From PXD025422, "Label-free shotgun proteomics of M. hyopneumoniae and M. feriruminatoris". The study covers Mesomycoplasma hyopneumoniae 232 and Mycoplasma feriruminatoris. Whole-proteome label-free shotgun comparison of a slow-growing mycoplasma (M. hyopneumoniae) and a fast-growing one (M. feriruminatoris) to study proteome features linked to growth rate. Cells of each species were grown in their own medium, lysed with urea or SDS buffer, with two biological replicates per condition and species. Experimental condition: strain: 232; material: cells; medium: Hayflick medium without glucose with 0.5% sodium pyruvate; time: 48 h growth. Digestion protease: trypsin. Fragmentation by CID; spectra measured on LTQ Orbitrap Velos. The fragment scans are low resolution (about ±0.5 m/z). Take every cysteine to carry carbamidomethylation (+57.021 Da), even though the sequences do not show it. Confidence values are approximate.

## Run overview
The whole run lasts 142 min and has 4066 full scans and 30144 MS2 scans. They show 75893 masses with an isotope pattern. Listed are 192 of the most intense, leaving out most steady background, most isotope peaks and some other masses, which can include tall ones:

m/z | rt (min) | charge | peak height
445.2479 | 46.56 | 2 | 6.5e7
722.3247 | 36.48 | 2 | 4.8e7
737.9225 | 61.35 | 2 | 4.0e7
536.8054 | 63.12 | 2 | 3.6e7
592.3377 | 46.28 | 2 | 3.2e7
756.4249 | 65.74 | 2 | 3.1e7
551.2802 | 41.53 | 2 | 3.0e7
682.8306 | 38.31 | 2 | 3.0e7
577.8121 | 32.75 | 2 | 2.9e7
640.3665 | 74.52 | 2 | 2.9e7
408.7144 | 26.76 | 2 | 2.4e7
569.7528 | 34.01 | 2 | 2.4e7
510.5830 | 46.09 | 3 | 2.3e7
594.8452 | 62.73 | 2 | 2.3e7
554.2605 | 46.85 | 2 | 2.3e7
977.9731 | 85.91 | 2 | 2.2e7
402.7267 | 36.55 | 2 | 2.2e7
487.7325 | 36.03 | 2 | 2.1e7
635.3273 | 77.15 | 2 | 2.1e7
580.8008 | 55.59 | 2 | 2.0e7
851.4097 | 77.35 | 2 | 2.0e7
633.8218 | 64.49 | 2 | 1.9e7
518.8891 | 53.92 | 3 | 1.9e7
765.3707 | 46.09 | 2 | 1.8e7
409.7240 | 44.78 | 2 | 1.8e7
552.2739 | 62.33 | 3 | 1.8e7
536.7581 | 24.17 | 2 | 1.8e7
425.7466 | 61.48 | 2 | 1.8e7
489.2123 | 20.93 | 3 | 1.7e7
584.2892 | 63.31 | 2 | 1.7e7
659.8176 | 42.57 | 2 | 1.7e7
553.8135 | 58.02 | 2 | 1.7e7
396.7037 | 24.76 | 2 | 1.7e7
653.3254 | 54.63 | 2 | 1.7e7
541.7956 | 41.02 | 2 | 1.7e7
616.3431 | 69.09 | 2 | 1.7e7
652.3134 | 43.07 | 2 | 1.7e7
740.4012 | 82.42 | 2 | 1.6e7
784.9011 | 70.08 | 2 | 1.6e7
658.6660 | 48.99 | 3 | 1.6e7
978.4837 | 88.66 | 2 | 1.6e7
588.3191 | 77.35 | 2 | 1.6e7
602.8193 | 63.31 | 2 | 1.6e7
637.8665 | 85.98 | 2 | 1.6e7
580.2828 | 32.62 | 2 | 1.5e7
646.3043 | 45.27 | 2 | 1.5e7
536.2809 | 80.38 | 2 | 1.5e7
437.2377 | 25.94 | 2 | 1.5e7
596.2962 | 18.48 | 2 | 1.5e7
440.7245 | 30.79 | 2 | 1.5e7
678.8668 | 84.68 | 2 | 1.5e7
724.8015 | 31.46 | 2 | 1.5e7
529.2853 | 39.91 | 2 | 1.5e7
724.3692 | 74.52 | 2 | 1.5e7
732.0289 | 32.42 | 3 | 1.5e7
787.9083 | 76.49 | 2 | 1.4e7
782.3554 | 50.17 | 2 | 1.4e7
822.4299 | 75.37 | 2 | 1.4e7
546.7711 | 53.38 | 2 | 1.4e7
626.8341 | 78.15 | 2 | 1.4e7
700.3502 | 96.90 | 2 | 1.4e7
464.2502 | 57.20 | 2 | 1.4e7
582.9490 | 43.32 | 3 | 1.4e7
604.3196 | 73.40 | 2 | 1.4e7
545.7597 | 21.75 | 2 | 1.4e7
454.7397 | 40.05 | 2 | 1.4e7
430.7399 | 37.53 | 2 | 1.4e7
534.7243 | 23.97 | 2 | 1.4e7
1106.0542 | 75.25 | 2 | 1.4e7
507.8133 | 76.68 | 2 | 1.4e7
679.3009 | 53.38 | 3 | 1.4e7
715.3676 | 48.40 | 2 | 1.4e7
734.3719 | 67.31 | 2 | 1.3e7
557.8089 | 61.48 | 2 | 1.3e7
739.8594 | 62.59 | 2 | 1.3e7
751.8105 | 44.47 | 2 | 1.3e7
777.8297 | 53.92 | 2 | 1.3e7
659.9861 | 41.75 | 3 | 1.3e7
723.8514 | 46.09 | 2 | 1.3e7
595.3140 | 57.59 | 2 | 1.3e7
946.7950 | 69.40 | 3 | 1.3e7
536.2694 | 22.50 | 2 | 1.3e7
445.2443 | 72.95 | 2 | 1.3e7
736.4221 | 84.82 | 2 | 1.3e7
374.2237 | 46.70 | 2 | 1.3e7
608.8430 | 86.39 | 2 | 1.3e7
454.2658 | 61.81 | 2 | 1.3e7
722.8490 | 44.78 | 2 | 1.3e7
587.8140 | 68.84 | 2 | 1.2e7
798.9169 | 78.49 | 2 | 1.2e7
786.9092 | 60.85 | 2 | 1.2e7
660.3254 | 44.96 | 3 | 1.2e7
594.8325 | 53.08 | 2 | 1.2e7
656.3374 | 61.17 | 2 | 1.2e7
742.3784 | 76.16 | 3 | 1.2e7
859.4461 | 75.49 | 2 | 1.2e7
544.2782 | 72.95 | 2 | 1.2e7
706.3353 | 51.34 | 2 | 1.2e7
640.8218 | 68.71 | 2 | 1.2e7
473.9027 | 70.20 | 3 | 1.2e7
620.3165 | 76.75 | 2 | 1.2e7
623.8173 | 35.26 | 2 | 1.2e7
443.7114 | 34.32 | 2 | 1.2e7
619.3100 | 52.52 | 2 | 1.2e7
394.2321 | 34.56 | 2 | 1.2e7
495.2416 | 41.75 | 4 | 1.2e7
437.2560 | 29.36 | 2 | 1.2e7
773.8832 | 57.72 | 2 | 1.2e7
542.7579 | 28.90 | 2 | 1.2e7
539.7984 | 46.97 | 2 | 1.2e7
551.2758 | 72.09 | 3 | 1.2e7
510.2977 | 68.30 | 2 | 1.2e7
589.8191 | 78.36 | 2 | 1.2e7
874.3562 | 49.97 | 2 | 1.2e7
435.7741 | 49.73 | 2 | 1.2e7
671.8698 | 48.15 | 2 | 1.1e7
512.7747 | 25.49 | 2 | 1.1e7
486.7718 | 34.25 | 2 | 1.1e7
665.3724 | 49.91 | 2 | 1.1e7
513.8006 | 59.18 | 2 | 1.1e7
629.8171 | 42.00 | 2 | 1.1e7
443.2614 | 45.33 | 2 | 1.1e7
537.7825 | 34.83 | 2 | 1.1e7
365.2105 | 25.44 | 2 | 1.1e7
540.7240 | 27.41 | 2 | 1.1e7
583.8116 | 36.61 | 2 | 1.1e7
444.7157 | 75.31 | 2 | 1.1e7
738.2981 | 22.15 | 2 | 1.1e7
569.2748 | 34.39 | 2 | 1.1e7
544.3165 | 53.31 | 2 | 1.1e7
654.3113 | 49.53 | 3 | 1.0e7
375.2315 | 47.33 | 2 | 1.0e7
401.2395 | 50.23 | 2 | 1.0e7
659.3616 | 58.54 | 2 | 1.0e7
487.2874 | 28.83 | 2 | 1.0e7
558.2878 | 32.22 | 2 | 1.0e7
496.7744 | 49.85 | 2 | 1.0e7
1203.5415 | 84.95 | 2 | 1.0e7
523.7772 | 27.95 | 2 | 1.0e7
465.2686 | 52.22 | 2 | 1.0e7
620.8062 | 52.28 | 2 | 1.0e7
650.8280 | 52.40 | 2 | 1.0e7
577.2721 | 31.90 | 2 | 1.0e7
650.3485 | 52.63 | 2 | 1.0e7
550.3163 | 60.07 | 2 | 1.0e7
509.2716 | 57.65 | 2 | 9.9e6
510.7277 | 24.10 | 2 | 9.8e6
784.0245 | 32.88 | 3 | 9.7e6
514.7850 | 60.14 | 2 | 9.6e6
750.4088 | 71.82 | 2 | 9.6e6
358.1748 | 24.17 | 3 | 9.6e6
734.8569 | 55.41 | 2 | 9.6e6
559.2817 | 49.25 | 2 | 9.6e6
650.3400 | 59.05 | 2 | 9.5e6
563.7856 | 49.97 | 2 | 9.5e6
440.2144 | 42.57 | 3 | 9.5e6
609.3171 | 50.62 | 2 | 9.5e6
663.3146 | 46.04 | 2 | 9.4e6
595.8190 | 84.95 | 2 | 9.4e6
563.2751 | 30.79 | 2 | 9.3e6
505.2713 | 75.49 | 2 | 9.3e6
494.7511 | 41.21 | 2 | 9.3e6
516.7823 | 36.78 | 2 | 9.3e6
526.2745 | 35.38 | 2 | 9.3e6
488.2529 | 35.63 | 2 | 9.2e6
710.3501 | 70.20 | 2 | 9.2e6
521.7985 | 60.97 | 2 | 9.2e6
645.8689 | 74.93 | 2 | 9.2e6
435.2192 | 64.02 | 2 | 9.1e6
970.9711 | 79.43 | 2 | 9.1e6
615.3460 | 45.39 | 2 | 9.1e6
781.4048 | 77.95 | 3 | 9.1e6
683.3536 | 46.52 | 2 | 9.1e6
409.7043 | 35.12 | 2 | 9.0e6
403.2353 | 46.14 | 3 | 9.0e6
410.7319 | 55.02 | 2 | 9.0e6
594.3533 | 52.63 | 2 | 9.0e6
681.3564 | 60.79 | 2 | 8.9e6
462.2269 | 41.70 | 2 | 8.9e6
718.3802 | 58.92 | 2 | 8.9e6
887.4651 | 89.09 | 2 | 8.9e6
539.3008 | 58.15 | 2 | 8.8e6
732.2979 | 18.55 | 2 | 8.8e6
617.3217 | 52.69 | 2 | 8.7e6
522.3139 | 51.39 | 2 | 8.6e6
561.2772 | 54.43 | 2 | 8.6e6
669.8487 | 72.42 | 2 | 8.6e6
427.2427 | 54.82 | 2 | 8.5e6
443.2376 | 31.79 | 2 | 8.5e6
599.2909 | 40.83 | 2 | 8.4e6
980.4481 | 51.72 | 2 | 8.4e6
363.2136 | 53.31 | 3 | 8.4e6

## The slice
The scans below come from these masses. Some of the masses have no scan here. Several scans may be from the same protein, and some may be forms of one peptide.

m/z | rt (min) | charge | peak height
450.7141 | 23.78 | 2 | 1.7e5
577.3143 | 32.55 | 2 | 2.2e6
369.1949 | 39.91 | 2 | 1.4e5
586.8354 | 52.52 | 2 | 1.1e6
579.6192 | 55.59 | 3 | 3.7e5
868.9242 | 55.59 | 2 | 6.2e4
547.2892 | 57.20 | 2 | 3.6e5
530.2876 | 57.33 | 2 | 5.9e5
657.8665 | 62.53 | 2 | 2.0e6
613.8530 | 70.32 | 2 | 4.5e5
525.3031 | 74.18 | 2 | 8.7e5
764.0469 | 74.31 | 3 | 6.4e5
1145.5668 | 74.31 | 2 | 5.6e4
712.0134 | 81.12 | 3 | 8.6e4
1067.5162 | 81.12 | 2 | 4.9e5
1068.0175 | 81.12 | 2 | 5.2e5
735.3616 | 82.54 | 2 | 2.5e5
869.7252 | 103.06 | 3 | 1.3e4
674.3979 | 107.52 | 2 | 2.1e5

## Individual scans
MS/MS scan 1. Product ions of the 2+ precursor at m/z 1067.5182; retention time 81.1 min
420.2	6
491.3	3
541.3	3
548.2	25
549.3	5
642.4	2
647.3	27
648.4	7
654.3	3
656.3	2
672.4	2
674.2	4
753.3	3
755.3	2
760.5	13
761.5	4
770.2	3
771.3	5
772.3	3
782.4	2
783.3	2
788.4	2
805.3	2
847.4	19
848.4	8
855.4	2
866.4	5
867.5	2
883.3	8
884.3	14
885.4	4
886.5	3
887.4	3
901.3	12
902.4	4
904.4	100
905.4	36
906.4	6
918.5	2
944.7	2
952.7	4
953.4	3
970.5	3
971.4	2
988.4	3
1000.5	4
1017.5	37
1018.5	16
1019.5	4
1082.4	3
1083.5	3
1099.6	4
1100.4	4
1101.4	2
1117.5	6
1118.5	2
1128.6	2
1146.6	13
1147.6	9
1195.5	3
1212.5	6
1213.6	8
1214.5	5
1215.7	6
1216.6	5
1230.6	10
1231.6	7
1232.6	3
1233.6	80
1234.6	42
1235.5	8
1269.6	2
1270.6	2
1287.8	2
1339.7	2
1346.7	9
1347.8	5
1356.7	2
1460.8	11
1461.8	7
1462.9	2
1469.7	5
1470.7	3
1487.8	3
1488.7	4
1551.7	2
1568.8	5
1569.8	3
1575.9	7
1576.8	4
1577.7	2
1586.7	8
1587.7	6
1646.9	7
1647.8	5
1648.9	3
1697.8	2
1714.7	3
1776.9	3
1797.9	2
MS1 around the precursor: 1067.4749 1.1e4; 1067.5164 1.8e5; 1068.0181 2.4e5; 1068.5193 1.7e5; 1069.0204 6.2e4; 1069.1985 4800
Matched peaks: 420.2 = y4+, 491.3 = y5+, 548.2 = y6+, 647.3 = y7+, 760.5 = y8+, 847.4 = y9+, 904.4 = y10+, 1017.5 = y11+, 1146.6 = y12+, 1233.6 = y13+, 1346.7 = y14+, 1460.8 = y15+, 1575.9 = y16+, 1646.9 = y17+, 674.2 = b7+, 901.3 = b9+, 988.4 = b10+, 1117.5 = b11+, 1230.6 = b12+, 1487.8 = b15+, 1586.7 = b16+, 1714.7 = b18+, 1000.5 = y11-NH3+, 1128.6 = y12-H2O+, 1215.7 = y13-H2O+, 541.3 = b6-H2O+, 656.3 = b7-H2O+, 770.2 = b8-H2O+, 771.3 = b8-NH3+, 883.3 = b9-H2O+, 884.3 = b9-NH3+, 970.5 = b10-H2O+, 1212.5 = b12-H2O+, 1213.6 = b12-NH3+, 1269.6 = b13-H2O+, 1356.7 = b14-H2O+, 1469.7 = b15-H2O+, 1697.8 = b18-NH3+, 1797.9 = b19-H2O+, 549.3 = y6+ iso1, 648.4 = y7+ iso1, 761.5 = y8+ iso1, 848.4 = y9+ iso1, 885.4 = b9-NH3+ iso1, 902.4 = b9+ iso1, 905.4 = y10+ iso1, 1018.5 = y11+ iso1, 1118.5 = b11+ iso1, 1147.6 = y12+ iso1, 1214.5 = b12-NH3+ iso1, 1231.6 = b12+ iso1, 1234.6 = y13+ iso1, 1347.8 = y14+ iso1, 1461.8 = y15+ iso1, 1576.8 = y16+ iso1, 1587.7 = b16+ iso1, 1647.8 = y17+ iso1
Rank 1: TEGAEADNISEIGSIVGATGSR (99%)

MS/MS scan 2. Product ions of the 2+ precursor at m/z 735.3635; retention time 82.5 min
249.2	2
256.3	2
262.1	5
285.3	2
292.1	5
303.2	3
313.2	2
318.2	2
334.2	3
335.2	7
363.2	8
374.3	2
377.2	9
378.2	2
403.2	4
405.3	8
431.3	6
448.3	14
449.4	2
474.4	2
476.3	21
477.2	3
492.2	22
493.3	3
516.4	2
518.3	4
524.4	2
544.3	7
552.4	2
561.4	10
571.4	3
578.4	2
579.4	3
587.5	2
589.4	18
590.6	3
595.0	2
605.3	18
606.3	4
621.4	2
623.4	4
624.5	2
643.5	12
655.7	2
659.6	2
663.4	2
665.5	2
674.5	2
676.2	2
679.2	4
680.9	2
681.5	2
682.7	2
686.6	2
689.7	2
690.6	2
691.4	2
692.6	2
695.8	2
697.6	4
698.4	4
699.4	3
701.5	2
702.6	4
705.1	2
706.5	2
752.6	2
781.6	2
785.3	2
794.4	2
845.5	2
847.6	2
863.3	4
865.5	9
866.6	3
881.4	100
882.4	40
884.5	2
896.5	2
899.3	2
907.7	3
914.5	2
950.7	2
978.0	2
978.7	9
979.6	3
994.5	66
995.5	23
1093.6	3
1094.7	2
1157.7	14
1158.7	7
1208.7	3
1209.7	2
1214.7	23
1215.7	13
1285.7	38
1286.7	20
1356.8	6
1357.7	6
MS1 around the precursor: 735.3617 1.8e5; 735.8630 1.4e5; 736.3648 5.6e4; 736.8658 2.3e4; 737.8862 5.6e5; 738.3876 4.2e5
Matched peaks: 262.1 = y2+, 377.2 = y3+, 492.2 = y4+, 605.3 = y5+, 881.4 = y7+, 994.5 = y8+, 1157.7 = y9+, 579.4 = y9++, 1214.7 = y10+, 1285.7 = y11+, 643.5 = y11++, 1356.8 = y12+, 476.3 = b5+, 589.4 = b6+, 865.5 = b8+, 978.7 = b9+, 1093.6 = b10+, 1208.7 = b11+, 571.4 = b6-H2O+, 448.3 = a5+, 561.4 = a6+, 378.2 = y3+ iso1, 477.2 = b5+ iso1, 493.3 = y4+ iso1, 590.6 = b6+ iso1, 606.3 = y5+ iso1, 866.6 = b8+ iso1, 882.4 = y7+ iso1, 979.6 = b9+ iso1, 995.5 = y8+ iso1, 1094.7 = b10+ iso1, 1158.7 = y9+ iso1, 1209.7 = b11+ iso1, 1215.7 = y10+ iso1, 1286.7 = y11+ iso1, 1357.7 = y12+ iso1
Rank 1: IAAGYIFEIDDDK (99%)

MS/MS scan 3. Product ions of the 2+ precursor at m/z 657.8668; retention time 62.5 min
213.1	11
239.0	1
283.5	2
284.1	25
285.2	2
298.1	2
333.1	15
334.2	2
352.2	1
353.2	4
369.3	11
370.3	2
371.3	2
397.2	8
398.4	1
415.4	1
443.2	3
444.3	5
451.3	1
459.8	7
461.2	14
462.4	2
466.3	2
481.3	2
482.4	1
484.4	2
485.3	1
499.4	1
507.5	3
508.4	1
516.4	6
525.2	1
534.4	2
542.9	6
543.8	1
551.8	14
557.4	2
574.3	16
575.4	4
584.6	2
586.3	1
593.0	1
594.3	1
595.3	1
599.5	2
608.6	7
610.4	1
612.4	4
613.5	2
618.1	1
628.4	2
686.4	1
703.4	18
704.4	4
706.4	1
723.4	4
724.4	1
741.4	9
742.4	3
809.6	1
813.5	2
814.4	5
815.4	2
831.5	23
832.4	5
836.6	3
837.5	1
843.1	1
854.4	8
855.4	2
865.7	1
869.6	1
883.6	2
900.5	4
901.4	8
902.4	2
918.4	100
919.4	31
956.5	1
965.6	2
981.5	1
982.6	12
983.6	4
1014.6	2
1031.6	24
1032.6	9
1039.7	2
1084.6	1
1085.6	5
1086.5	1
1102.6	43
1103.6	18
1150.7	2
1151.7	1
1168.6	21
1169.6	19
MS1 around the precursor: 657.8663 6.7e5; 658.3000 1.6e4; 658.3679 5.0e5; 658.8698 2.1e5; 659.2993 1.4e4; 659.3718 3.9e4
Matched peaks: 333.1 = y3+, 461.2 = y4+, 574.3 = y5+, 703.4 = y6+, 831.5 = y7+, 918.4 = y8+, 459.8 = y8++, 1031.6 = y9+, 516.4 = y9++, 1102.6 = y10+, 551.8 = y10++, 608.6 = y11++, 213.1 = b2+, 284.1 = b3+, 397.2 = b4+, 612.4 = b6+, 741.4 = b7+, 854.4 = b8+, 982.6 = b9+, 1039.7 = b10+, 1168.6 = b11+, 443.2 = y4-H2O+, 444.3 = y4-NH3+, 814.4 = y7-NH3+, 900.5 = y8-H2O+, 901.4 = y8-NH3+, 1085.6 = y10-NH3+, 466.3 = b5-H2O+, 723.4 = b7-H2O+, 369.3 = a4+, 398.4 = b4+ iso1, 462.4 = y4+ iso1, 575.4 = y5+ iso1, 704.4 = y6+ iso1, 742.4 = b7+ iso1, 815.4 = y7-NH3+ iso1, 832.4 = y7+ iso1, 855.4 = b8+ iso1, 902.4 = y8-NH3+ iso1, 919.4 = y8+ iso1, 983.6 = b9+ iso1, 1032.6 = y9+ iso1, 1086.5 = y10-NH3+ iso1, 1103.6 = y10+ iso1, 1169.6 = b11+ iso1
Rank 1: VLAISQELQGEK (99%)

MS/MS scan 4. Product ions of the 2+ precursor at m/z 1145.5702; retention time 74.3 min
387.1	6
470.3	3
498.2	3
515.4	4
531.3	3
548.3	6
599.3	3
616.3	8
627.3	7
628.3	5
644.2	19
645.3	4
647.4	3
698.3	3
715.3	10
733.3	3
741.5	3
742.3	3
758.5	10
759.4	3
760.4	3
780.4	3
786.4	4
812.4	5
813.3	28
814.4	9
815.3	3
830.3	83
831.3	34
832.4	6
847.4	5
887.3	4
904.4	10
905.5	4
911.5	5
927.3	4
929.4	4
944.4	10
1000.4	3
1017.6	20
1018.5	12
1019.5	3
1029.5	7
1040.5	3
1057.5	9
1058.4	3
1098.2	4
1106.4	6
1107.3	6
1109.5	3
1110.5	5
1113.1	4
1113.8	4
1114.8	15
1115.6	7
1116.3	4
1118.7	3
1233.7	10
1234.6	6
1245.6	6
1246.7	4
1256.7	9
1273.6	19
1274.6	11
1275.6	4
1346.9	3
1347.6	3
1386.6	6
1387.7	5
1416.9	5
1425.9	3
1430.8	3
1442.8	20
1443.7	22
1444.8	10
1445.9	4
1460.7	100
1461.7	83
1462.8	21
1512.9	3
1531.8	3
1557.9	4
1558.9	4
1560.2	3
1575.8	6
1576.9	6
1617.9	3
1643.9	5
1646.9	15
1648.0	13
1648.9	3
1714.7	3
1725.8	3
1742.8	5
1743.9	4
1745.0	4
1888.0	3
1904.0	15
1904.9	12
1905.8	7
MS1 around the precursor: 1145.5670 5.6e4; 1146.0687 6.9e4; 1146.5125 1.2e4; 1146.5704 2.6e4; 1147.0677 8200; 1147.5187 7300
Against scan 1, the neutral mass is about 156.10 Da heavier. The peaks in common include that scan's y9+, y10+, y11+, y13+, y14+, y15+, y16+ and y17+. Moved by the same mass: scan 1's b7+ to 830.3 (b8+ here), b9+ to 1057.5 (b10+ here), b11+ to 1273.6 (b12+ here), b12+ to 1386.6 (b13+ here), b15+ to 1643.9 (b16+ here).
Matched peaks: 548.3 = y6+, 647.4 = y7+, 760.4 = y8+, 847.4 = y9+, 904.4 = y10+, 1017.6 = y11+, 1233.7 = y13+, 1346.9 = y14+, 1460.7 = y15+, 1575.8 = y16+, 1646.9 = y17+, 1904.0 = y20+, 387.1 = b3+, 515.4 = b5+, 644.2 = b6+, 715.3 = b7+, 830.3 = b8+, 944.4 = b9+, 1057.5 = b10+, 1273.6 = b12+, 1386.6 = b13+, 1643.9 = b16+, 1742.8 = b17+, 531.3 = y6-NH3+, 1000.4 = y11-NH3+, 1442.8 = y15-H2O+, 1557.9 = y16-H2O+, 1558.9 = y16-NH3+, 498.2 = b5-NH3+, 627.3 = b6-NH3+, 698.3 = b7-NH3+, 812.4 = b8-H2O+, 813.3 = b8-NH3+, 927.3 = b9-NH3+, 1040.5 = b10-NH3+, 1256.7 = b12-NH3+, 1725.8 = b17-NH3+, 616.3 = a6+, 1029.5 = a10+, 1245.6 = a12+, 1443.7 = b14+ or y15-NH3+, 645.3 = b6+ iso1, 814.4 = b8-NH3+ iso1, 831.3 = b8+ iso1, 905.5 = y10+ iso1, 1018.5 = y11+ iso1, 1058.4 = b10+ iso1, 1234.6 = y13+ iso1, 1274.6 = b12+ iso1, 1387.7 = b13+ iso1, 1461.7 = y15+ iso1, 1576.9 = y16+ iso1, 1648.0 = y17+ iso1, 1743.9 = b17+ iso1, 1904.9 = y20+ iso1
Rank 1: RTEGAEADNISEIGSIVGATGSR (99%)

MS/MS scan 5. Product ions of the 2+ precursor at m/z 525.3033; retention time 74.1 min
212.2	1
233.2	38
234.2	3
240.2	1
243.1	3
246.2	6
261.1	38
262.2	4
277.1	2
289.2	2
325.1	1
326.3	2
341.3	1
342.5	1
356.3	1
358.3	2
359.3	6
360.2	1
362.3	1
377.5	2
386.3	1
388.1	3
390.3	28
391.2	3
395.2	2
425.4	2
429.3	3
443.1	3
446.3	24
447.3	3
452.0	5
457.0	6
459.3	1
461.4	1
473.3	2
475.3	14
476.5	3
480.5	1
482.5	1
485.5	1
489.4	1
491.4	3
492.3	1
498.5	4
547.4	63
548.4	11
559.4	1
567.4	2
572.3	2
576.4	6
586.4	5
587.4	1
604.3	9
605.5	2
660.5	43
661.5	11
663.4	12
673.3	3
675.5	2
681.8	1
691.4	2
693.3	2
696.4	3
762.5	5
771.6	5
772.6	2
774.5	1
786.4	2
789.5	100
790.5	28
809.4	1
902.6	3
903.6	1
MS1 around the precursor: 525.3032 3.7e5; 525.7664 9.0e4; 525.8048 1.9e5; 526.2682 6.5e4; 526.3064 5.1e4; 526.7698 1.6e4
Matched peaks: 246.2 = y2+, 359.3 = y3+, 446.3 = y4+, 547.4 = y5+, 660.5 = y6+, 789.5 = y7+, 902.6 = y8+, 261.1 = b2+, 390.3 = b3+, 604.3 = b5+, 429.3 = y4-NH3+, 771.6 = y7-H2O+, 243.1 = b2-H2O+, 586.4 = b5-H2O+, 233.2 = a2+, 475.3 = a4+, 576.4 = a5+, 663.4 = a6+, 360.2 = y3+ iso1, 391.2 = b3+ iso1, 447.3 = y4+ iso1, 548.4 = y5+ iso1, 587.4 = b5-H2O+ iso1, 605.5 = b5+ iso1, 661.5 = y6+ iso1, 772.6 = y7-H2O+ iso1, 790.5 = y7+ iso1, 903.6 = y8+ iso1
Rank 1: FLEITSIAR (99%)

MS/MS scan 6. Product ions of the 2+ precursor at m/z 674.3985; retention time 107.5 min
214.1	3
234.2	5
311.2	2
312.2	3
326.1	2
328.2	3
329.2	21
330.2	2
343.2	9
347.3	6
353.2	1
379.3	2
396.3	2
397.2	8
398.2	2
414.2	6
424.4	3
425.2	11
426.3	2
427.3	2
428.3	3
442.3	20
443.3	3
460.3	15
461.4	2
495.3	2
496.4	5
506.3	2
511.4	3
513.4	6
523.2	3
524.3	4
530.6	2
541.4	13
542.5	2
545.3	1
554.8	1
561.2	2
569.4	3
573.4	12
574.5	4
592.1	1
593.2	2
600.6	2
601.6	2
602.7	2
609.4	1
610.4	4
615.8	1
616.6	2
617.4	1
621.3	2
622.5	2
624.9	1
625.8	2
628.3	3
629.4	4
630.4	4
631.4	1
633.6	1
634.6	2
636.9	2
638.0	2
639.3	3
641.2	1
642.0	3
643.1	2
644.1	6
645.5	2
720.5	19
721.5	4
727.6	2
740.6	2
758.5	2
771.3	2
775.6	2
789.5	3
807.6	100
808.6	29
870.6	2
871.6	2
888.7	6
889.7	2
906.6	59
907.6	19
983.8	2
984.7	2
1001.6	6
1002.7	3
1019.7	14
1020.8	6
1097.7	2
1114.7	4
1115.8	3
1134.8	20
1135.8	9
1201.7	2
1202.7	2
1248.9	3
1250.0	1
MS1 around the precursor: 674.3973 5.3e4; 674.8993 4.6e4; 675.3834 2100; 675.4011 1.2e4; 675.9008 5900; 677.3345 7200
Matched peaks: 234.2 = y2+, 347.3 = y3+, 460.3 = y4+, 573.4 = y5+, 720.5 = y6+, 807.6 = y7+, 906.6 = y8+, 1019.7 = y9+, 1134.8 = y10+, 1248.9 = y11+, 214.1 = b2+, 329.2 = b3+, 442.3 = b4+, 541.4 = b5+, 628.3 = b6+, 1001.6 = b9+, 1114.7 = b10+, 789.5 = y7-H2O+, 312.2 = b3-NH3+, 424.4 = b4-H2O+, 425.2 = b4-NH3+, 524.3 = b5-NH3+, 610.4 = b6-H2O+, 870.6 = b8-H2O+, 414.2 = a4+, 513.4 = a5+, 426.3 = b4-NH3+ iso1, 461.4 = y4+ iso1, 542.5 = b5+ iso1, 574.5 = y5+ iso1, 721.5 = y6+ iso1, 808.6 = y7+ iso1, 907.6 = y8+ iso1, 1020.8 = y9+ iso1, 1115.8 = b10+ iso1, 1135.8 = y10+ iso1, 1250.0 = y11+ iso1
Rank 1: VNDLVSFILLSK (99%)

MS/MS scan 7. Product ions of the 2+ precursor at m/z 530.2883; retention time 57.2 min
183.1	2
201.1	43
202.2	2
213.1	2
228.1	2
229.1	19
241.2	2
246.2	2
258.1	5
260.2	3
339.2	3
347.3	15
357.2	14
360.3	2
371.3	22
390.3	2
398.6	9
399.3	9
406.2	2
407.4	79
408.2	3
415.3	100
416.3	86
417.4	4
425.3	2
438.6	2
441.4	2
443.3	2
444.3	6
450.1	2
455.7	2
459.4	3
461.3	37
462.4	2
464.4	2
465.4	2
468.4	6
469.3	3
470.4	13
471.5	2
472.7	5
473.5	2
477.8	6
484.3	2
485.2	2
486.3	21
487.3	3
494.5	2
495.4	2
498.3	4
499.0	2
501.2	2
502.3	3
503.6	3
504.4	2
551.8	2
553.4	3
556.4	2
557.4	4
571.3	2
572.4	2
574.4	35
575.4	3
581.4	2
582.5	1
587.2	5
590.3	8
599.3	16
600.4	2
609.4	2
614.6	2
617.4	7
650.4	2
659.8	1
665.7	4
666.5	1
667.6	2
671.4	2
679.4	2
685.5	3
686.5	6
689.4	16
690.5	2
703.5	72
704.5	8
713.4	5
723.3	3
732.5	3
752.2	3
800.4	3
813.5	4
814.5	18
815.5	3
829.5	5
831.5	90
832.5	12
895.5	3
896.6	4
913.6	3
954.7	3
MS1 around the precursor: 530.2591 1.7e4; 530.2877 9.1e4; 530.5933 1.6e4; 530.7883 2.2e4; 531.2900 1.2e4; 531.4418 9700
Matched peaks: 260.2 = y2+, 347.3 = y3+, 461.3 = y4+, 574.4 = y5+, 703.5 = y6+, 831.5 = y7+, 229.1 = b2+, 357.2 = b3+, 486.3 = b4+, 599.3 = b5+, 713.4 = b6+, 800.4 = b7+, 913.6 = b8+, 443.3 = y4-H2O+, 444.3 = y4-NH3+, 557.4 = y5-NH3+, 686.5 = y6-NH3+, 813.5 = y7-H2O+, 814.5 = y7-NH3+, 407.4 = y7-H2O++, 339.2 = b3-H2O+, 581.4 = b5-H2O+, 895.5 = b8-H2O+, 896.6 = b8-NH3+, 201.1 = a2+, 462.4 = y4+ iso1, 487.3 = b4+ iso1, 575.4 = y5+ iso1, 600.4 = b5+ iso1, 704.5 = y6+ iso1, 815.5 = y7-NH3+ iso1, 832.5 = y7+ iso1
Rank 1: DIQELNSLK (99%)

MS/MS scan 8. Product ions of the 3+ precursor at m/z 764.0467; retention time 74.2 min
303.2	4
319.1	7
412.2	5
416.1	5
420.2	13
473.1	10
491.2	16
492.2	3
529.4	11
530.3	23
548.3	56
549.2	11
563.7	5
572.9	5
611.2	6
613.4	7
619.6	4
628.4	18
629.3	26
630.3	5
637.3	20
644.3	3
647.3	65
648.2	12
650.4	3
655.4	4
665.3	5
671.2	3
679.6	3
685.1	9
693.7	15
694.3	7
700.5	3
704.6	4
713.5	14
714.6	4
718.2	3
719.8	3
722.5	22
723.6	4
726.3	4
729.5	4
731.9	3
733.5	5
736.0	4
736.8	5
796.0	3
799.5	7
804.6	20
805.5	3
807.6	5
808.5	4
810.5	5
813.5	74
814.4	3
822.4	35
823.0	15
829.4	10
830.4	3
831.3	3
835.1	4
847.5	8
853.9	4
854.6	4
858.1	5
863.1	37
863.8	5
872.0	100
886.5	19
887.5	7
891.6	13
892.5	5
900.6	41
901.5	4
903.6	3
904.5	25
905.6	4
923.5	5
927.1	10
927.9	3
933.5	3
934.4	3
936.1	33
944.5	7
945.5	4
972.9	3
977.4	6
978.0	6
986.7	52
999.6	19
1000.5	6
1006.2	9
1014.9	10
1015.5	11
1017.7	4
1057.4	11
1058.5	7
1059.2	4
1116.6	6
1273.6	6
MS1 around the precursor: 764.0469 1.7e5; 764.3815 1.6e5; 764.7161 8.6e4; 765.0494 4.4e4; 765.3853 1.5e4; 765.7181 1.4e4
Same neutral mass as scan 4, at another charge and at about the same time. Recurring here: scan 4's b6+, b9+, b10+, b12+, y6+, y7+, y9+ and y10+.
Matched peaks: 319.1 = y3+, 420.2 = y4+, 491.2 = y5+, 548.3 = y6+, 647.3 = y7+, 847.5 = y9+, 904.5 = y10+, 644.3 = b6+, 944.5 = b9+, 1057.4 = b10+, 529.4 = b10++, 1273.6 = b12+, 637.3 = b12++, 693.7 = b13++, 722.5 = b14++, 822.4 = b16++, 872.0 = b17++, 900.6 = b18++, 936.1 = b19++, 986.7 = b20++, 1014.9 = b21++, 530.3 = y6-H2O+, 629.3 = y7-H2O+, 829.4 = y9-H2O+, 886.5 = y10-H2O+, 628.4 = b12-H2O++, 713.5 = b14-H2O++, 813.5 = b16-H2O++, 863.1 = b17-H2O++, 891.6 = b18-H2O++, 927.1 = b19-H2O++, 1006.2 = b21-H2O++, 492.2 = y5+ iso1, 549.2 = y6+ iso1, 648.2 = y7+ iso1, 905.6 = y10+ iso1, 945.5 = b9+ iso1
Rank 1: RTEGAEADNISEIGSIVGATGSR (99%)

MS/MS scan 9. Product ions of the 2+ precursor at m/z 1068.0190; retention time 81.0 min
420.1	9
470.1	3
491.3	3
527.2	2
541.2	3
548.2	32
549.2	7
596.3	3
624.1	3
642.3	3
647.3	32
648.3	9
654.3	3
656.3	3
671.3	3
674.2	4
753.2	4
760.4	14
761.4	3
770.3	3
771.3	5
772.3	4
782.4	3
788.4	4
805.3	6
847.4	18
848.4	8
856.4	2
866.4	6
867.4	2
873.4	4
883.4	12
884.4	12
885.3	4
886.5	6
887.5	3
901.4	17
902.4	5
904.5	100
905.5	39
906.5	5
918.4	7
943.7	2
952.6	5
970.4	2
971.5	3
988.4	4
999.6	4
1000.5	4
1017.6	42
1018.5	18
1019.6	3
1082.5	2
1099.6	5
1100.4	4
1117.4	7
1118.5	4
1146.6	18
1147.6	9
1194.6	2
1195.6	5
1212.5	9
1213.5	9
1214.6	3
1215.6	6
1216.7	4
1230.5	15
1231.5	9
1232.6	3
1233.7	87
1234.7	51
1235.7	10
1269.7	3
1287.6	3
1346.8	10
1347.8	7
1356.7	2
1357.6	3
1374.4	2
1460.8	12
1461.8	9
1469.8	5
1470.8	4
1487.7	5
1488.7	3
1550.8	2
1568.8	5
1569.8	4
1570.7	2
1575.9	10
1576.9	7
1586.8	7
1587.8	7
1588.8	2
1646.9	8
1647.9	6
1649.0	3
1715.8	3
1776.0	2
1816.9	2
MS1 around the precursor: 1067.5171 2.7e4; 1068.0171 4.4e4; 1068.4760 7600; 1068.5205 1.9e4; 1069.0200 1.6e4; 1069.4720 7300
Matched peaks: 420.1 = y4+, 491.3 = y5+, 548.2 = y6+, 647.3 = y7+, 760.4 = y8+, 847.4 = y9+, 904.5 = y10+, 1017.6 = y11+, 1146.6 = y12+, 1233.7 = y13+, 1346.8 = y14+, 1460.8 = y15+, 1575.9 = y16+, 1646.9 = y17+, 1776.0 = y18+, 674.2 = b7+, 788.4 = b8+, 901.4 = b9+, 988.4 = b10+, 1117.4 = b11+, 1230.5 = b12+, 1287.6 = b13+, 1487.7 = b15+, 1586.8 = b16+, 886.5 = y10-H2O+, 999.6 = y11-H2O+, 1215.6 = y13-H2O+, 470.1 = b5-H2O+, 541.2 = b6-H2O+, 656.3 = b7-H2O+, 770.3 = b8-H2O+, 771.3 = b8-NH3+, 883.4 = b9-H2O+, 970.4 = b10-H2O+, 971.5 = b10-NH3+, 1212.5 = b12-H2O+, 1213.5 = b12-NH3+, 1269.7 = b13-H2O+, 1356.7 = b14-H2O+, 1357.6 = b14-NH3+, 1469.8 = b15-H2O+, 1568.8 = b16-H2O+, 873.4 = a9+, 549.2 = y6+ iso1, 648.3 = y7+ iso1, 761.4 = y8+ iso1, 848.4 = y9+ iso1, 902.4 = b9+ iso1, 905.5 = y10+ iso1, 1018.5 = y11+ iso1, 1118.5 = b11+ iso1, 1147.6 = y12+ iso1, 1214.6 = b12-NH3+ iso1, 1231.5 = b12+ iso1, 1234.7 = y13+ iso1, 1347.8 = y14+ iso1, 1461.8 = y15+ iso1, 1488.7 = b15+ iso1, 1576.9 = y16+ iso1, 1587.8 = b16+ iso1, 1647.9 = y17+ iso1
Rank 1: TEGAEADNISEIGSIVGATGSR at M+1 (99%)

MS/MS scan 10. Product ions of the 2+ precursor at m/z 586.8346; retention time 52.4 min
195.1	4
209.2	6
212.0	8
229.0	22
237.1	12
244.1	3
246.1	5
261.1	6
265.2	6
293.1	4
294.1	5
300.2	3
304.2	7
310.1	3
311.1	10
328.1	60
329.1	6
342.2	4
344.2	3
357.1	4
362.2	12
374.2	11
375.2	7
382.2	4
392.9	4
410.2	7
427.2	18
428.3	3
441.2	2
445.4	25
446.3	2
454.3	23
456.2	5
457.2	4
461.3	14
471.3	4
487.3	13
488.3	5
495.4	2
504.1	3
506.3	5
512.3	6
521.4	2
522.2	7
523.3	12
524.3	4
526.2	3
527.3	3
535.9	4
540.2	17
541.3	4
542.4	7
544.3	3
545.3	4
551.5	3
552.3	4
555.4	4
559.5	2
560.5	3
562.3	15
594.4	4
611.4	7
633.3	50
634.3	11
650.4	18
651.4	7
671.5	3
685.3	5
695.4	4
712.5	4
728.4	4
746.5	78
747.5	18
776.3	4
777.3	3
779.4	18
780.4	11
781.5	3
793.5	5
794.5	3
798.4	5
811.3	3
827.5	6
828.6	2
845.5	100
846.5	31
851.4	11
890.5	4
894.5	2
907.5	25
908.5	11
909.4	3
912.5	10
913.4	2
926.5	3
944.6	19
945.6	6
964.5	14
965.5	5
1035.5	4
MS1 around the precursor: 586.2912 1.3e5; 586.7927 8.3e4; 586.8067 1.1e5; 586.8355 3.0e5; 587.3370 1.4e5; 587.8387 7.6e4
Matched peaks: 261.1 = y2+, 362.2 = y3+, 461.3 = y4+, 562.3 = y5+, 633.3 = y6+, 746.5 = y7+, 374.2 = y7++, 845.5 = y8+, 944.6 = y9+, 229.0 = b2+, 328.1 = b3+, 427.2 = b4+, 540.2 = b5+, 611.4 = b6+, 912.5 = b9+, 244.1 = y2-NH3+, 544.3 = y5-H2O+, 545.3 = y5-NH3+, 728.4 = y7-H2O+, 827.5 = y8-H2O+, 926.5 = y9-H2O+, 212.0 = b2-NH3+, 310.1 = b3-H2O+, 311.1 = b3-NH3+, 410.2 = b4-NH3+, 522.2 = b5-H2O+, 523.3 = b5-NH3+, 695.4 = b7-NH3+, 793.5 = b8-H2O+, 894.5 = b9-H2O+, 300.2 = a3+, 428.3 = b4+ iso1, 524.3 = b5-NH3+ iso1, 541.3 = b5+ iso1, 634.3 = y6+ iso1, 747.5 = y7+ iso1, 828.6 = y8-H2O+ iso1, 846.5 = y8+ iso1, 913.4 = b9+ iso1, 945.6 = y9+ iso1
Rank 1: NNVVLATVTNK (99%)

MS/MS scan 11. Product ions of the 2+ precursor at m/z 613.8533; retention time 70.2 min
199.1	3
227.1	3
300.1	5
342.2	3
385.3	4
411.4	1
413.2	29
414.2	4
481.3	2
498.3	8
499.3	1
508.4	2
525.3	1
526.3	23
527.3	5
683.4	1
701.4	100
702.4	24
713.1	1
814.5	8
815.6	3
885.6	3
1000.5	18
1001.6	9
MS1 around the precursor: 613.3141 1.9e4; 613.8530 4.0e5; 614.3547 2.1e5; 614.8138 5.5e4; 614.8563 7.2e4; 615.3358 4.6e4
Matched peaks: 701.4 = y6+, 814.5 = y7+, 885.6 = y8+, 1000.5 = y9+, 227.1 = b2+, 342.2 = b3+, 413.2 = b4+, 526.3 = b5+, 683.4 = y6-H2O+, 508.4 = b5-H2O+, 199.1 = a2+, 385.3 = a4+, 498.3 = a5+, 414.2 = b4+ iso1, 527.3 = b5+ iso1, 702.4 = y6+ iso1, 815.6 = y7+ iso1, 1001.6 = y9+ iso1
Rank 1: IIDAIPELQSK (90%)

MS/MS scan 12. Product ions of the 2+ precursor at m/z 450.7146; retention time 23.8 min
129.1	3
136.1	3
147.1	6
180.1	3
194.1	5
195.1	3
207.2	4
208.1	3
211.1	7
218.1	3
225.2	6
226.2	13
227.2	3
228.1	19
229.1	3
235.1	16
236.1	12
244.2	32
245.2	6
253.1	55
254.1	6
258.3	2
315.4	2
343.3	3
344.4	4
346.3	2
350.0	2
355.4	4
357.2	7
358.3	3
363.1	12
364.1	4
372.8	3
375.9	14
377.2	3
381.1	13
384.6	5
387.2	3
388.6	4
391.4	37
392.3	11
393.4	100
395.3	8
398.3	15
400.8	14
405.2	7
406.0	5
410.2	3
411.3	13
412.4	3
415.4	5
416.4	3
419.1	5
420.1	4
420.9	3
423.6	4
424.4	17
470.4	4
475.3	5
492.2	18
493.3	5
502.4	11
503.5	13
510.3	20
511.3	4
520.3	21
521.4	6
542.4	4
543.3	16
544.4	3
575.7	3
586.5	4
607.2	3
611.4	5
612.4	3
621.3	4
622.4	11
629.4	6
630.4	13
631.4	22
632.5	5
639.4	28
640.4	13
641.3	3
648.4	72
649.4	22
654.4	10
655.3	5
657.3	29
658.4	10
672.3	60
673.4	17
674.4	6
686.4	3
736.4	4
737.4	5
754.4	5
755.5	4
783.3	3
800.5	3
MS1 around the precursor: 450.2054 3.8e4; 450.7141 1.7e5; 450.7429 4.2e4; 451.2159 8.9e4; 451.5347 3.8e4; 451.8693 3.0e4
Matched peaks: 147.1 = y1+, 244.2 = y2+, 391.4 = y3+, 520.3 = y4+, 648.4 = y5+, 393.4 = y6++, 253.1 = b2+, 381.1 = b3+, 510.3 = b4+, 657.3 = b5+, 754.4 = b6+, 129.1 = y1-H2O+, 226.2 = y2-H2O+, 630.4 = y5-H2O+, 631.4 = y5-NH3+, 235.1 = b2-H2O+, 363.1 = b3-H2O+, 492.2 = b4-H2O+, 639.4 = b5-H2O+, 736.4 = b6-H2O+, 737.4 = b6-NH3+, 225.2 = a2+, 392.3 = y3+ iso1, 511.3 = b4+ iso1, 521.4 = y4+ iso1, 632.5 = y5-NH3+ iso1, 640.4 = b5-H2O+ iso1, 649.4 = y5+ iso1, 658.4 = b5+ iso1
Rank 1: DHQEFPK (99%)

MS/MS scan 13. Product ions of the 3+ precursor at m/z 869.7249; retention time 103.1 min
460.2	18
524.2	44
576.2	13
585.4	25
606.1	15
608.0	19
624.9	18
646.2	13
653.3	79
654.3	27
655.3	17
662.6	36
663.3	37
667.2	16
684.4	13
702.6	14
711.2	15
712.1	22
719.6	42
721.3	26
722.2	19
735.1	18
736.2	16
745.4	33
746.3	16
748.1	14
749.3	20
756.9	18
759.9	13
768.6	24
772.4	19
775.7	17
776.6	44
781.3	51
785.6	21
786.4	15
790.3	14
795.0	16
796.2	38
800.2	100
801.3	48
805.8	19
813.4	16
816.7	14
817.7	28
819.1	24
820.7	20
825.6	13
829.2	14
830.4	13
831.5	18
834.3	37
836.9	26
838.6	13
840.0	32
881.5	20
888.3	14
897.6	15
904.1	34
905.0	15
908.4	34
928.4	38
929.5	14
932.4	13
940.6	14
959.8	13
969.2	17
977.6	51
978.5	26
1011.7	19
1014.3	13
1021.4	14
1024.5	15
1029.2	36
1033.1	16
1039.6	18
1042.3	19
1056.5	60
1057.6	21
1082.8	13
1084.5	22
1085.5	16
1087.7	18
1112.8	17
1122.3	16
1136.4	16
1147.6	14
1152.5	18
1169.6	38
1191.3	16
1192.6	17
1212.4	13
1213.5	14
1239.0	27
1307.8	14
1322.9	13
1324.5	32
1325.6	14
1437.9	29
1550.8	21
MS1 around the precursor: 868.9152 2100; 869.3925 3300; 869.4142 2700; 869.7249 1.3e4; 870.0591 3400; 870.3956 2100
Matched peaks: 524.2 = y4+, 653.3 = y5+, 800.2 = y6+, 928.4 = y7+, 1056.5 = y8+, 1169.6 = y9+, 585.4 = y9++, 1029.2 = y17++, 721.3 = b7+, 1324.5 = b12+, 662.6 = b12++, 719.6 = b13++, 1550.8 = b14+, 840.0 = b15++, 904.1 = b16++, 977.6 = b17++, 1152.5 = y9-NH3+, 1033.1 = b18-H2O++, 654.3 = y5+ iso1, 801.3 = y6+ iso1, 929.5 = y7+ iso1, 1057.6 = y8+ iso1, 1325.6 = b12+ iso1
Rank 1: NSYGQGNNNFDLILQQFESDM[Oxidation]R at M+1 (90%)

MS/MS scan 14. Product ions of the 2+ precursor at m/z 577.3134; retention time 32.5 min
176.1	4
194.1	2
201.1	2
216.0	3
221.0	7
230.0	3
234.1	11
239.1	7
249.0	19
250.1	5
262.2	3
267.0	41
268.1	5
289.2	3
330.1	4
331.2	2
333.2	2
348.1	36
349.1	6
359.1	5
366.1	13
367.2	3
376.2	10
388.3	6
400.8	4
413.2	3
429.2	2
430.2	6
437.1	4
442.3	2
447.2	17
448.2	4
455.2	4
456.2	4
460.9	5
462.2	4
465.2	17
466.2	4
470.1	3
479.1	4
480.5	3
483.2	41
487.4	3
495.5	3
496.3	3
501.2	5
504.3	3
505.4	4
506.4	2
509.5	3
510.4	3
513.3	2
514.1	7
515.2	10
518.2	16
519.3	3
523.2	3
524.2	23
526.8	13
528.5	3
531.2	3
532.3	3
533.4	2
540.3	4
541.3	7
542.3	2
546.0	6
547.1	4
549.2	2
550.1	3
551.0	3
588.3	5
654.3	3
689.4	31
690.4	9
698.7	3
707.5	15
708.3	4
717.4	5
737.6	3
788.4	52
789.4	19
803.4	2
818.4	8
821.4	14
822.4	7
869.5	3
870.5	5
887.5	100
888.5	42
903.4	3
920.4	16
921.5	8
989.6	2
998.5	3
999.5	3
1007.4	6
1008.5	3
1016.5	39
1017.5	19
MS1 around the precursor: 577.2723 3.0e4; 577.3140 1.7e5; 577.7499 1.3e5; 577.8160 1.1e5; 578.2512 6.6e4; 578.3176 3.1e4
Matched peaks: 234.1 = y2+, 333.2 = y3+, 689.4 = y6+, 788.4 = y7+, 887.5 = y8+, 1016.5 = y9+, 267.0 = b2+, 366.1 = b3+, 465.2 = b4+, 707.5 = b6+, 821.4 = b7+, 920.4 = b8+, 1007.4 = b9+, 429.2 = y4-H2O+, 430.2 = y4-NH3+, 869.5 = y8-H2O+, 870.5 = y8-NH3+, 998.5 = y9-H2O+, 999.5 = y9-NH3+, 249.0 = b2-H2O+, 348.1 = b3-H2O+, 803.4 = b7-H2O+, 903.4 = b8-NH3+, 989.6 = b9-H2O+, 239.1 = a2+, 447.2 = y4+ or b4-H2O+, 367.2 = b3+ iso1, 466.2 = b4+ iso1, 690.4 = y6+ iso1, 708.3 = b6+ iso1, 789.4 = y7+ iso1, 822.4 = b7+ iso1, 888.5 = y8+ iso1, 921.5 = b8+ iso1, 1008.5 = b9+ iso1, 1017.5 = y9+ iso1
Rank 1: HEVVIENVSK (99%)

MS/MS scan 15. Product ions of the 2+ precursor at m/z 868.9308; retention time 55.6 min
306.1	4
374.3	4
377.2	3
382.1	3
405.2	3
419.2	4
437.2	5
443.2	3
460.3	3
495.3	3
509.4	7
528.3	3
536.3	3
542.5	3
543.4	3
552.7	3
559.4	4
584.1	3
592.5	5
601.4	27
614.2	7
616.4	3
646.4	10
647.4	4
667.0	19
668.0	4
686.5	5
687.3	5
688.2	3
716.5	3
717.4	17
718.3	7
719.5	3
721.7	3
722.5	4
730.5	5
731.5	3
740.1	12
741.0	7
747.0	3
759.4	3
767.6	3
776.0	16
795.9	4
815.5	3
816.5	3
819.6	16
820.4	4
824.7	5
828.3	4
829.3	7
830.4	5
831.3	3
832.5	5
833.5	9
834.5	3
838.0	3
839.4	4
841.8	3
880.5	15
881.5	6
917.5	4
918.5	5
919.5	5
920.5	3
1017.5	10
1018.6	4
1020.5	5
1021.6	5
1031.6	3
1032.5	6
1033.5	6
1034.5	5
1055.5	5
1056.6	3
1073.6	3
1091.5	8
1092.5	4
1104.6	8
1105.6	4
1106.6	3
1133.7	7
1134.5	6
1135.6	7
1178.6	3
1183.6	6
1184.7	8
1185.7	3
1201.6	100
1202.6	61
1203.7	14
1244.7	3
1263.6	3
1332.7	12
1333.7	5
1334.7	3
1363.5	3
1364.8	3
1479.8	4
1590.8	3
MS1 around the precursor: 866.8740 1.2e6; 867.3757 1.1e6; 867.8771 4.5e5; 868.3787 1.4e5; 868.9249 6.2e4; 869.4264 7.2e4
Matched peaks: 374.3 = y3+, 559.4 = y5+, 646.4 = y6+, 717.4 = y7+, 880.5 = y8+, 1017.5 = y9+, 1104.6 = y10+, 1201.6 = y11+, 601.4 = y11++, 1332.7 = y12+, 667.0 = y12++, 1479.8 = y13+, 776.0 = y14++, 819.6 = y15++, 405.2 = b4+, 536.3 = b5+, 1020.5 = b9+, 1091.5 = b10+, 1178.6 = b11+, 1363.5 = b13+, 1590.8 = b15+, 1183.6 = y11-H2O+, 1184.7 = y11-NH3+, 839.4 = b8-H2O+, 377.2 = a4+, 647.4 = y6+ iso1, 718.3 = y7+ iso1, 881.5 = y8+ iso1, 1018.6 = y9+ iso1, 1092.5 = b10+ iso1, 1105.6 = y10+ iso1, 1185.7 = y11-NH3+ iso1, 1202.6 = y11+ iso1, 1333.7 = y12+ iso1
Rank 1: VSAFMPSHYASGQNLK (90%)

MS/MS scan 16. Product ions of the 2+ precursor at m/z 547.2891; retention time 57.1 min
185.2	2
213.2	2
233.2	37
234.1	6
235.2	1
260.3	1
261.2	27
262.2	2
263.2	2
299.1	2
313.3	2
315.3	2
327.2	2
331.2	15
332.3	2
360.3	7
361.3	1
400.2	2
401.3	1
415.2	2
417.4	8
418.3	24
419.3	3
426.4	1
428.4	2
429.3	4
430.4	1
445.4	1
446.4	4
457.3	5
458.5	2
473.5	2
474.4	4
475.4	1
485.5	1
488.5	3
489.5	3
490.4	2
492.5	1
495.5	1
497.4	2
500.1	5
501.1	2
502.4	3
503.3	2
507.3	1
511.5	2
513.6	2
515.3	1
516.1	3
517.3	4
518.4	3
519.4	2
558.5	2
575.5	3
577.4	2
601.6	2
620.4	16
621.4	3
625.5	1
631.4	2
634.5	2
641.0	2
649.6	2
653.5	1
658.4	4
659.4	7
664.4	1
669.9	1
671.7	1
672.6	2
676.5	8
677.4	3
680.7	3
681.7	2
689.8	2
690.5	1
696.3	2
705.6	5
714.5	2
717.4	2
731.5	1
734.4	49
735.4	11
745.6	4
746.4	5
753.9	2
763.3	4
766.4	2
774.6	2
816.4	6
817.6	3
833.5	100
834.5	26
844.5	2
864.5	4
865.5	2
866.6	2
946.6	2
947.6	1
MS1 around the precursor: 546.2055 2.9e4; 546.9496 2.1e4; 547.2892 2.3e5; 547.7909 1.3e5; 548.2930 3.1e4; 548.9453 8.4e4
Matched peaks: 331.2 = y3+, 418.3 = y4+, 620.4 = y6+, 734.4 = y7+, 833.5 = y8+, 946.6 = y9+, 261.2 = b2+, 360.3 = b3+, 474.4 = b4+, 676.5 = b6+, 400.2 = y4-H2O+, 816.4 = y8-NH3+, 457.3 = b4-NH3+, 658.4 = b6-H2O+, 659.4 = b6-NH3+, 746.4 = b7-NH3+, 233.2 = a2+, 446.4 = a4+, 361.3 = b3+ iso1, 419.3 = y4+ iso1, 475.4 = b4+ iso1, 621.4 = y6+ iso1, 677.4 = b6+ iso1, 735.4 = y7+ iso1, 817.6 = y8-NH3+ iso1, 834.5 = y8+ iso1
Rank 1: FIVNAMSPSK (99%)

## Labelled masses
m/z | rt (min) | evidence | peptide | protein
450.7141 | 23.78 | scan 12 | DHQEFPK | nusA
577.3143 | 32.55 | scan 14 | HEVVIENVSK | nusA
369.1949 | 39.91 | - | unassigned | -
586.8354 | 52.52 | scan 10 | NNVVLATVTNK | nusA
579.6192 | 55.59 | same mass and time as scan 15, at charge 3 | VSAFMPSHYASGQNLK | nusA
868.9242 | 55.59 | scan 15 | VSAFMPSHYASGQNLK | nusA
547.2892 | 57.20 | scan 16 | FIVNAMSPSK | nusA
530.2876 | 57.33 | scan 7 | DIQELNSLK | nusA
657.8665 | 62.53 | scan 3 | VLAISQELQGEK | nusA
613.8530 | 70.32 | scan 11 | IIDAIPELQSK | nusA
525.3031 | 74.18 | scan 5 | FLEITSIAR | nusA
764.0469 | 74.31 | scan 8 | RTEGAEADNISEIGSIVGATGSR | nusA
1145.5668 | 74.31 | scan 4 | RTEGAEADNISEIGSIVGATGSR | nusA
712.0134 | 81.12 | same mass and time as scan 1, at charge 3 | TEGAEADNISEIGSIVGATGSR | nusA
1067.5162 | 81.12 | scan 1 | TEGAEADNISEIGSIVGATGSR | nusA
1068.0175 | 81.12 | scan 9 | TEGAEADNISEIGSIVGATGSR at M+1 | nusA
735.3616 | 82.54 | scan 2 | IAAGYIFEIDDDK | nusA
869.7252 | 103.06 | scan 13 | NSYGQGNNNFDLILQQFESDM[Oxidation]R at M+1 | nusA
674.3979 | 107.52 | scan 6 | VNDLVSFILLSK | nusA

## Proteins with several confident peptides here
- Scans 1, 2, 3, 4, 5, 6, 7, 8, 9, 10, 11, 12, 13, 14, 15 and 16: 14 peptides of Transcription termination/antitermination protein NusA (nusA, Q5ZZV4, Mesomycoplasma hyopneumoniae). These scans cover residues 95-106, 162-201, 206-215, 236-255, 267-301, 314-323, 394-402, 419-440 and 463-469 of its 614 residues.